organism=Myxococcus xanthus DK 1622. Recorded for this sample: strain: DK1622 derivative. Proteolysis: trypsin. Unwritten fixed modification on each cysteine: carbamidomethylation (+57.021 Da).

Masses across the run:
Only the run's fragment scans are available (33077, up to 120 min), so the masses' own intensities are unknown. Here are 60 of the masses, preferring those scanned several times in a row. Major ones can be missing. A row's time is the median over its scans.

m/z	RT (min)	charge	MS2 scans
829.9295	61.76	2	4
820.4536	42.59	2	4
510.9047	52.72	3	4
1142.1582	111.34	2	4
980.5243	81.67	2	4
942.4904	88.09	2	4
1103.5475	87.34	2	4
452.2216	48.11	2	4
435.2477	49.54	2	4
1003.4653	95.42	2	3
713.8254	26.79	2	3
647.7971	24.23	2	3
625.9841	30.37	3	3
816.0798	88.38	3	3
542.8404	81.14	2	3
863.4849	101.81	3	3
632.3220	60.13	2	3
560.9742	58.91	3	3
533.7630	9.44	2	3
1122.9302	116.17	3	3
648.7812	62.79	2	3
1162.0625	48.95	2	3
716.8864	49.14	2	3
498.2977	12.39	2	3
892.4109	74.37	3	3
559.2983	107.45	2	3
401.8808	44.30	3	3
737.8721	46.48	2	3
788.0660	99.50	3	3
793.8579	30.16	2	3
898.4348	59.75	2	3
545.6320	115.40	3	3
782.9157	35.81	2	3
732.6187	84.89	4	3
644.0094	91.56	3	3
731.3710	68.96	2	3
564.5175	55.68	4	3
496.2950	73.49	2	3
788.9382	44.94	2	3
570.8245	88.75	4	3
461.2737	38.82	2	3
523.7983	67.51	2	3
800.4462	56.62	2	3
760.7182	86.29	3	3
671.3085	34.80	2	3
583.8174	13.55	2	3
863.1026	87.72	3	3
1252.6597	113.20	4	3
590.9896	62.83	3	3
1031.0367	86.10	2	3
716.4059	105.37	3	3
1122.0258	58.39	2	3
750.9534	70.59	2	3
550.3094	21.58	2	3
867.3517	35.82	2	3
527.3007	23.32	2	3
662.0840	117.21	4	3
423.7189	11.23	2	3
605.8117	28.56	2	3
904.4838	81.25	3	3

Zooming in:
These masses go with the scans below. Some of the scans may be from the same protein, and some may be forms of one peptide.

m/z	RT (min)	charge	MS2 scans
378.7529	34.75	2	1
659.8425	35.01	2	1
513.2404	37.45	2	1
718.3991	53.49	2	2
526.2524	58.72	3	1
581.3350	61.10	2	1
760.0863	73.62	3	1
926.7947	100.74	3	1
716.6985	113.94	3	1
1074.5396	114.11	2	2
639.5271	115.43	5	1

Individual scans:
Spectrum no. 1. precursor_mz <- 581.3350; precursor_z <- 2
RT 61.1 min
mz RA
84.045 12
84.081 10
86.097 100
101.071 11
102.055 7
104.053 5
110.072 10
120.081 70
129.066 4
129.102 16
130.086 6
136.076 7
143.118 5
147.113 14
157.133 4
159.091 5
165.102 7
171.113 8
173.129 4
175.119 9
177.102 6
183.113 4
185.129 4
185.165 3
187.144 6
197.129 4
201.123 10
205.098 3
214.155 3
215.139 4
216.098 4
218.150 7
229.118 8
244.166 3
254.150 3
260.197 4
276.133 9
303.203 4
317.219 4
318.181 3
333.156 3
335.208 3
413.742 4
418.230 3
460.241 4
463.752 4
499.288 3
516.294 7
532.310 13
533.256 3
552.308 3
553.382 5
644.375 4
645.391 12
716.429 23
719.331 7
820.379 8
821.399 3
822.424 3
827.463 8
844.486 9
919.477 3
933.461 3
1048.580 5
Annotated peaks: 86.10 imm. L/I; 120.08 imm. F; 716.43 y7; 129.10 y1-H2O; 147.11 y1; 532.31 y5; 84.05 imm. Q-NH3; 645.39 y6; 101.07 imm. Q; 84.08 imm. K-NH3; 201.12 y2-NH3; 844.49 y8; 276.13 internal-FQ; 171.11 b2; 827.46 y8-NH3; 218.15 y2; 177.10 internal-GF-CO; 130.09 y1-NH3; 1048.58 y10; 143.12 a2; 413.74 y8-H2O++; 317.22 y3; 216.10 internal-SQ; 185.13 internal-AL; 157.13 internal-AL-CO; 205.10 internal-GF; 318.18 b3; 333.16 internal-GFQ
Putative IDs: {"LGFQALSQVAK": "99%"}
Protein: Acetyltransferase, GNAT family (MXAN_4417, Q1D435)

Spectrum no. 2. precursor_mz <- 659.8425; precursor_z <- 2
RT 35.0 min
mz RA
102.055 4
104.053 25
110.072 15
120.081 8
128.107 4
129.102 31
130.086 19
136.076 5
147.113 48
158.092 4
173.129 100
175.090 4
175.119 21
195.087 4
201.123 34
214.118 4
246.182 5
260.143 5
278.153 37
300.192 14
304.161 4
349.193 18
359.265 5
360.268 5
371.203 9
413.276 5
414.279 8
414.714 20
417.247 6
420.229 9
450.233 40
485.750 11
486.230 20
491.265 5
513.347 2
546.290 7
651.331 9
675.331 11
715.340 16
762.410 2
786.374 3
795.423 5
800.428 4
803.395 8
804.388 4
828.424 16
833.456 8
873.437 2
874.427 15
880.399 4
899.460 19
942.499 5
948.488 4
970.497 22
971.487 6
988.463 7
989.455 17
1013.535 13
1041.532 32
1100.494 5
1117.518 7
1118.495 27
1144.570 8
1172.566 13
Annotated peaks: 147.11 y1; 450.23 b9++; 278.15 y2; 1041.53 b11; 129.10 y1-H2O; 104.05 imm. M; 970.50 b10; 486.23 b4; 414.71 b8++; 899.46 b9; 130.09 y1-NH3; 349.19 y3; 715.34 b7; 828.42 b8; 1172.57 b12; 1013.54 a11; 485.75 b10++; 651.33 prec-NH3++; 420.23 y4; 371.20 b3; 1144.57 y12-H2O; 833.46 y9; 491.27 y5; 942.50 a10; 260.14 y2-H2O; 948.49 y10; 214.12 internal-AAA; 800.43 a8; 762.41 y8
Putative IDs: {"RVDDATGLAAAMK": "99%"}
Protein: Acetyltransferase, GNAT family (MXAN_4417, Q1D435)

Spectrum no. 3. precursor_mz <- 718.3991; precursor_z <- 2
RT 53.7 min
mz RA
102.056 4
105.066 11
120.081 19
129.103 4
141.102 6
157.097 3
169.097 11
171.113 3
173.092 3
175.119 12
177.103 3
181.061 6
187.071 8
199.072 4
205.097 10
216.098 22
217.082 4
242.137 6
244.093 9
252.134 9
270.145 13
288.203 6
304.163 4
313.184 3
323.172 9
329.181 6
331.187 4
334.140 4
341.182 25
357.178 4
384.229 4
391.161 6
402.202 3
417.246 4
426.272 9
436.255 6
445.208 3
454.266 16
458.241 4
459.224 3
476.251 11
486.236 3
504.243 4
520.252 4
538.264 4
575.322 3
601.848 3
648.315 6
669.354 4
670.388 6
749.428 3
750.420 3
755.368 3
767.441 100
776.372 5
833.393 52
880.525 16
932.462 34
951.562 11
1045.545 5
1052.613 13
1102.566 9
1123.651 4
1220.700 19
Annotated peaks: 767.44 y7; 341.18 internal-PATA; 216.10 b2; 1220.70 y12; 454.27 internal-PATAL; 880.53 y8; 1052.61 y10; 270.15 internal-PAT; 175.12 y1; 951.56 y9; 252.13 internal-PPG; 670.39 y6; 288.20 y2; 384.23 y7++; 199.07 b2-NH3; 1123.65 y11; 102.06 imm. E; 669.35 b7; 417.25 y3; 538.26 b6-H2O; 750.42 y7-NH3; 601.85 y12-H2O++; 749.43 y7-H2O
Putative IDs: {"SQPATALPPGVEIR": "99%"}
Protein: Acetyltransferase, GNAT family (MXAN_4417, Q1D435)
Likely co-fragmented peptide: FGEGLVGQCALER/2 at m/z 718.35, with 205.10 b2; 304.16 y2; 334.14 b3; 391.16 b4; 504.24 b5; 648.32 y5; 776.37 y6; 833.39 y7; 932.46 y8; 1045.55 y9; 1102.57 y10

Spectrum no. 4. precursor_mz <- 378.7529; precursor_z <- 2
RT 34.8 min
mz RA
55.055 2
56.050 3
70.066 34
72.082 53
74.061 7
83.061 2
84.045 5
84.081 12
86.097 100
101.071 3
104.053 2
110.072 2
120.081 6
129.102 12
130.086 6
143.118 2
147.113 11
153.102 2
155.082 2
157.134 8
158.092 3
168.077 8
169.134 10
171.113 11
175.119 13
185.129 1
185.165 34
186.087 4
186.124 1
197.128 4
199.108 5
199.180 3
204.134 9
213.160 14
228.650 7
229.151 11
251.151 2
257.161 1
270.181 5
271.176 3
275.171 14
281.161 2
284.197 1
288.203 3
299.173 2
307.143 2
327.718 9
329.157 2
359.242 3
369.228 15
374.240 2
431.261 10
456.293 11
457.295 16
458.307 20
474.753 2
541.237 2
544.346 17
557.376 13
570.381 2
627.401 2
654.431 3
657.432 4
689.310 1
Annotated peaks: 86.10 imm. L/I; 72.08 imm. V; 185.17 a2; 544.35 y6; 275.17 y3; 213.16 b2; 84.08 imm. K-NH3; 129.10 y1-H2O; 147.11 y1; 171.11 internal-LG; 431.26 y5; 204.13 y2; 130.09 y1-NH3; 270.18 internal-LGV; 657.43 y7; 143.12 internal-LG-CO; 374.24 y4; 257.16 y3-H2O; 186.12 y2-H2O; 284.20 internal-LLG
Putative IDs: {"VLLGVAGK": "99%"}
Protein: Acyl-CoA oxidase/dehydrogenase middle domain-containing protein (MXAN_2379, Q1D9S4)

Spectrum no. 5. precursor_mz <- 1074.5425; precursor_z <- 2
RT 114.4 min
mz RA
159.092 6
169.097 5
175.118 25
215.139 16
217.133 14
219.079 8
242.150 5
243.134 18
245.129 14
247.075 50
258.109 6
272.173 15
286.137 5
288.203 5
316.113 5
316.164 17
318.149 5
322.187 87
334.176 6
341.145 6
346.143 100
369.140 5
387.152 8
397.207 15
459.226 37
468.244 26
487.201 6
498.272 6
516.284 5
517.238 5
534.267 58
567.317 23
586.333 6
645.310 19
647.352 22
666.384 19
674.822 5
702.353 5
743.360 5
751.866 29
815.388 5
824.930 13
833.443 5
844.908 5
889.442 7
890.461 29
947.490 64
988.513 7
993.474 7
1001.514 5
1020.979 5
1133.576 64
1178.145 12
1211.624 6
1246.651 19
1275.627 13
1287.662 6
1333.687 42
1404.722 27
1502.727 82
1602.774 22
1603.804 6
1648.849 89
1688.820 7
Annotated peaks: 1648.85 y15; 322.19 y2; 1133.58 y10; 947.49 y9; 534.27 y4; 1333.69 y12; 890.46 y8; 1404.72 y13; 175.12 y1; 647.35 y5; 1246.65 y11; 243.13 b2; 316.16 internal-APF; 215.14 a2; 217.13 internal-PF-CO; 245.13 internal-PF; 824.93 y15++; 387.15 internal-EEGA; 159.09 imm. W; 258.11 internal-EGA; 517.24 y4-NH3; 833.44 y7; 316.11 internal-EEG; 516.28 internal-PFASL; 169.10 internal-AP; 815.39 b8
Putative IDs: {"IEEGAPFASLWGGSVLPDFR": "99%"}
Protein: Acetyltransferase, GNAT family (MXAN_4417, Q1D435)

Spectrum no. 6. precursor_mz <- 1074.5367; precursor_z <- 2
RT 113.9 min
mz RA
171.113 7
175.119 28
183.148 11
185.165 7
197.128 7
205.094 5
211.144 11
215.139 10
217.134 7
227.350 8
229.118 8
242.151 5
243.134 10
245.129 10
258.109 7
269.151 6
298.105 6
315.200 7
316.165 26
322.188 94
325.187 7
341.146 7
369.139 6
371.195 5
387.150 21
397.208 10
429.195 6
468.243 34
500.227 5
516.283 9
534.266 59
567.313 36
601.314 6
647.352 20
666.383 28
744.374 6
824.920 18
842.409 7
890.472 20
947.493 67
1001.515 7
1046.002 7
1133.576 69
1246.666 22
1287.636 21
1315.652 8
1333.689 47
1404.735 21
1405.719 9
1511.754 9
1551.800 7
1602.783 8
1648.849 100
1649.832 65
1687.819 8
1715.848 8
The same precursor as scan 5. The peaks in common include that scan's y8, y9, y10, y11, y12, y13, y15 and y15++.
Annotated peaks: 1648.85 y15; 322.19 y2; 1133.58 y10; 947.49 y9; 534.27 y4; 1333.69 y12; 175.12 y1; 316.17 internal-APF; 1246.67 y11; 1404.74 y13; 387.15 internal-EEGA; 647.35 y5; 890.47 y8; 824.92 y15++; 211.14 internal-LP; 183.15 internal-LP-CO; 243.13 b2; 215.14 a2; 245.13 internal-PF; 516.28 internal-PFASL; 258.11 internal-EGA; 1551.80 y14; 217.13 internal-PF-CO; 429.20 b4
Putative IDs: {"IEEGAPFASLWGGSVLPDFR": "99%"}
Protein: Acetyltransferase, GNAT family (MXAN_4417, Q1D435)

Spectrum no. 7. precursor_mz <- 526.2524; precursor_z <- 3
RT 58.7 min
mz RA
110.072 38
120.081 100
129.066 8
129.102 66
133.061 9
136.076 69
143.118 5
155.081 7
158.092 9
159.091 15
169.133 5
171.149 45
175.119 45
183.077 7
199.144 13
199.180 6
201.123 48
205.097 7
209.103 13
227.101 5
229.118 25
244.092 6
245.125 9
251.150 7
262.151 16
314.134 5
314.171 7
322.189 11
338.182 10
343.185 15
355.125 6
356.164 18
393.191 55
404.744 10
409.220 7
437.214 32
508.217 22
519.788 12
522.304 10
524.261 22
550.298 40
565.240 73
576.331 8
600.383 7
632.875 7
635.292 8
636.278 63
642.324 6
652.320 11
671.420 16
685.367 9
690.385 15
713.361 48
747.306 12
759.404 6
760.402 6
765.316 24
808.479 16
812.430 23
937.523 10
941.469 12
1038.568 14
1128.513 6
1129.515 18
Annotated peaks: 565.24 y5; 136.08 imm. Y; 636.28 y6; 393.19 y3; 713.36 b6; 201.12 a2; 175.12 y1; 550.30 b5; 110.07 imm. H; 437.21 b4; 229.12 b2; 765.32 y7; 812.43 b7; 508.22 y4; 262.15 y2; 209.10 internal-AH; 747.31 y7-H2O; 941.47 b8; 322.19 internal-IAH; 522.30 a5; 685.37 a6; 245.13 y2-NH3; 158.09 y1-NH3; 129.07 internal-AG; 251.15 internal-HL; 409.22 a4; 244.09 internal-AGD
Putative IDs: {"DIAHLYVEAGDMSR": "99%"}
Protein: Acetyltransferase, GNAT family (MXAN_4417, Q1D435)

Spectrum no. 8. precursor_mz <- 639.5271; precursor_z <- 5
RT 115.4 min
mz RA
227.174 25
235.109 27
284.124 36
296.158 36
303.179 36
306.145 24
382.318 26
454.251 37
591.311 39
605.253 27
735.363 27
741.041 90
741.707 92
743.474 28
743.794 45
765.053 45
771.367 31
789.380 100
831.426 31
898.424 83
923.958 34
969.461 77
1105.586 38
Annotated peaks: 789.38 b8; 741.04 y21+++; 898.42 y8; 969.46 y9; 591.31 y5; 454.25 y4; 284.12 internal-PAD; 296.16 y5++; 923.96 y17++; 771.37 b8-H2O; 235.11 b2; 605.25 b6; 306.15 internal-FAS
Putative IDs: {"FSSPADLALAGGFLADRLGFAFASGYHAAHR": "90%"}
Protein: Acyl-CoA oxidase/dehydrogenase middle domain-containing protein (MXAN_2379, Q1D9S4)

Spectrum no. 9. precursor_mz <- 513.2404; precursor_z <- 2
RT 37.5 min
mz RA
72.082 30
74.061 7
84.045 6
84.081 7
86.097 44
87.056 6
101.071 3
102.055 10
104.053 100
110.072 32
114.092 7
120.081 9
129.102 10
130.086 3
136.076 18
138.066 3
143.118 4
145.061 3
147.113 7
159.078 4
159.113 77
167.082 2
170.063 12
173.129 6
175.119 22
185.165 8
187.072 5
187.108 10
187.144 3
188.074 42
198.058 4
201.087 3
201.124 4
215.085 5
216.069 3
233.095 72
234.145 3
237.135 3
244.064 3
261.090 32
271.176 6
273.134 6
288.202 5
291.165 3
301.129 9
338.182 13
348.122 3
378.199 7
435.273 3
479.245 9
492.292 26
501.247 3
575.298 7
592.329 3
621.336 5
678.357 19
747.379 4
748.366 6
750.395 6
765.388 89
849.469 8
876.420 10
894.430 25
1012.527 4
Annotated peaks: 104.05 imm. M; 765.39 y7; 233.10 a2; 86.10 imm. L/I; 261.09 b2; 492.29 y4; 894.43 y8; 175.12 y1; 678.36 y6; 102.06 imm. E; 876.42 y8-H2O; 120.08 imm. F; 748.37 y7-NH3; 271.18 y2-NH3; 84.05 imm. E-H2O; 621.34 y5; 288.20 y2; 187.07 internal-GE; 159.08 internal-GE-CO; 747.38 y7-H2O; 348.12 b3; 145.06 internal-SG; 435.27 y3
Putative IDs: {"MESGEGFLR": "99%"}
Protein: Acetyltransferase, GNAT family (MXAN_4417, Q1D435)
Likely co-fragmented peptide: SVTVHYVGTLTSGSK/3 at m/z 512.61, with 147.11 y1; 187.11 b2; 234.15 y2; 291.17 y3; 378.20 y4; 479.25 y5; 592.33 y6; 750.40 y8; 849.47 y9; 1012.53 y10

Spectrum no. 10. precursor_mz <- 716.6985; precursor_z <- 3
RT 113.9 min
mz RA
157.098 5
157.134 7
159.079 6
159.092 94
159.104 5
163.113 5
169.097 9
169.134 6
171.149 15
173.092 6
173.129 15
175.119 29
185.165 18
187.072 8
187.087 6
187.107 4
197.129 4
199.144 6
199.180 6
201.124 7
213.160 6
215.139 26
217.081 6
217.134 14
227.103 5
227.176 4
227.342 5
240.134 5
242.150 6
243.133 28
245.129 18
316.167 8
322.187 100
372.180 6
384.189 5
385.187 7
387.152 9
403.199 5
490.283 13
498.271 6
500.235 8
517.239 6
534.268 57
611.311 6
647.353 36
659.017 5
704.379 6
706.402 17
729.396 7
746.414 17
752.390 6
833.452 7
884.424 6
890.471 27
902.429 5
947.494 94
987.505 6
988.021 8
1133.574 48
The same neutral mass as scan 5, at another charge and at about the same time. The peaks in common include scan 5's y1, y2, y4, y5, y7, y8, y9 and y10.
Annotated peaks: 322.19 y2; 947.49 y9; 159.09 imm. W; 534.27 y4; 1133.57 y10; 647.35 y5; 175.12 y1; 243.13 b2; 890.47 y8; 215.14 a2; 185.17 internal-VL-CO; 245.13 internal-PF; 746.41 y6; 173.13 internal-SL-CO; 217.13 internal-PF-CO; 169.10 internal-AP; 387.15 internal-EEGA; 316.17 internal-APF; 500.24 b5; 187.07 internal-EG; 833.45 y7; 201.12 internal-SL; 729.40 y6-NH3; 884.42 b9-H2O; 213.16 internal-VL; 372.18 b3; 517.24 y4-NH3; 902.43 b9; 403.20 internal-PFAS; 187.11 internal-SV
Putative IDs: {"IEEGAPFASLWGGSVLPDFR": "99%"}
Protein: Acetyltransferase, GNAT family (MXAN_4417, Q1D435)

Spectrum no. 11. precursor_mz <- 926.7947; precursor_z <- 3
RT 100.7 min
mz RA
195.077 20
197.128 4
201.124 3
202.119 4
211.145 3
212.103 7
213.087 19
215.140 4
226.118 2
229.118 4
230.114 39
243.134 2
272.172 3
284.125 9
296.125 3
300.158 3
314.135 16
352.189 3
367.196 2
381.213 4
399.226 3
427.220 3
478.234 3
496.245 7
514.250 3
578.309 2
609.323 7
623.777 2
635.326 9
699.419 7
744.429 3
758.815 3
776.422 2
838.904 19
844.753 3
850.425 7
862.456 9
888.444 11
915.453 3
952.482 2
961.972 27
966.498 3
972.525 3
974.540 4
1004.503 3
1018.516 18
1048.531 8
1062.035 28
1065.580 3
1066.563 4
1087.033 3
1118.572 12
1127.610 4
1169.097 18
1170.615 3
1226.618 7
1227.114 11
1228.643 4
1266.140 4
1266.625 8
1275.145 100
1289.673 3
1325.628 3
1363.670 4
Annotated peaks: 1275.15 y22++; 230.11 b2; 1062.04 y18++; 961.97 y16++; 838.90 y14++; 213.09 b2-NH3; 1169.10 y20++; 1018.52 y17++; 314.14 internal-PDT; 1118.57 y19++; 888.44 y15++; 1227.11 y21++ M+1; 1266.63 y22-NH3++; 212.10 b2-H2O; 850.43 y22+++; 609.32 y10++; 1226.62 y21++; 215.14 internal-TL; 197.13 internal-PV; 202.12 a2; 1266.14 y22-H2O++; 201.12 internal-LS; 296.13 internal-PDT-H2O; 427.22 internal-PDTL; 1004.50 y8; 514.25 internal-PDTLS; 226.12 internal-QP
Putative IDs: {"TQPDTLSIFVGWSEGRPVCSSWIR": "90%"}
Protein: Acetyltransferase, GNAT family (MXAN_4417, Q1D435)

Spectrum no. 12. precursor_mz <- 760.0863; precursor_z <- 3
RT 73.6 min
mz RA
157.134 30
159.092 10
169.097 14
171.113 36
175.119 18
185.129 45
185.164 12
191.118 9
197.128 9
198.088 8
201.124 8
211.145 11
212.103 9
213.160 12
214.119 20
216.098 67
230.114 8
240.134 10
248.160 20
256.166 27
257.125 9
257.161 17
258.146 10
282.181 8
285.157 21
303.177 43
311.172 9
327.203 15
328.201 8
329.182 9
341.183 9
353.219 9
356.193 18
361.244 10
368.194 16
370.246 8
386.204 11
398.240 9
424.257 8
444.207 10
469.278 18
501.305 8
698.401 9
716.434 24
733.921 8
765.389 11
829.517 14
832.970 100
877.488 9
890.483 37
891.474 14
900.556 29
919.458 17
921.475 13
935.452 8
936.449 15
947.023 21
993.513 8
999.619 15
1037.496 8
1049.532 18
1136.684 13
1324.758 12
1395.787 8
Annotated peaks: 832.97 y18++; 890.48 y19++; 171.11 b2; 900.56 y10; 716.43 y8; 285.16 internal-LGGG; 947.02 y20++; 248.16 y2; 368.19 b4-H2O; 999.62 y11; 829.52 y9; 1136.68 y12; 1324.76 y14; 386.20 b4; 361.24 y3; 258.15 b3; 240.13 b3-H2O; 444.21 internal-SQLD; 341.18 internal-PTAA; 212.10 internal-AAS-H2O; 311.17 internal-LSQ-H2O; 698.40 y15++; 329.18 internal-LSQ; 1395.79 y15; 733.92 y16++; 230.11 internal-AAS
Putative IDs: {"GLSQLDPTAASTHVALGGGLALTK": "99%"}
Protein: Acyl-CoA oxidase/dehydrogenase middle domain-containing protein (MXAN_2379, Q1D9S4)

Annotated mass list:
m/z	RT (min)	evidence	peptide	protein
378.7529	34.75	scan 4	VLLGVAGK	Acyl-CoA oxidase/dehydrogenase middle domain-containing protein (Q1D9S4)
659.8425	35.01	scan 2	RVDDATGLAAAMK	Acetyltransferase, GNAT family (Q1D435)
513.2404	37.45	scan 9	MESGEGFLR	Acetyltransferase, GNAT family (Q1D435)
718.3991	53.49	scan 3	SQPATALPPGVEIR	Acetyltransferase, GNAT family (Q1D435)
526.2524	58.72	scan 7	DIAHLYVEAGDMSR	Acetyltransferase, GNAT family (Q1D435)
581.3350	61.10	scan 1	LGFQALSQVAK	Acetyltransferase, GNAT family (Q1D435)
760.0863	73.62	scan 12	GLSQLDPTAASTHVALGGGLALTK	Acyl-CoA oxidase/dehydrogenase middle domain-containing protein (Q1D9S4)
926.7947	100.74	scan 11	TQPDTLSIFVGWSEGRPVCSSWIR	Acetyltransferase, GNAT family (Q1D435)
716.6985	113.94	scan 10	IEEGAPFASLWGGSVLPDFR	Acetyltransferase, GNAT family (Q1D435)
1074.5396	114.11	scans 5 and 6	IEEGAPFASLWGGSVLPDFR	Acetyltransferase, GNAT family (Q1D435)
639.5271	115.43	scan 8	FSSPADLALAGGFLADRLGFAFASGYHAAHR	Acyl-CoA oxidase/dehydrogenase middle domain-containing protein (Q1D9S4)

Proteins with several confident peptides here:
- Scans 1, 2, 3, 5, 6, 7, 9, 10 and 11: 7 peptides of Acetyltransferase, GNAT family (MXAN_4417, Q1D435). These scans cover residues 30-38, 117-143, 166-209, 229-242 and 248-258 of its 267 residues.
- Scans 4, 8 and 12: 3 peptides of Acyl-CoA oxidase/dehydrogenase middle domain-containing protein (MXAN_2379, Q1D9S4). These scans cover residues 35-65, 235-258 and 285-292 of its 313 residues.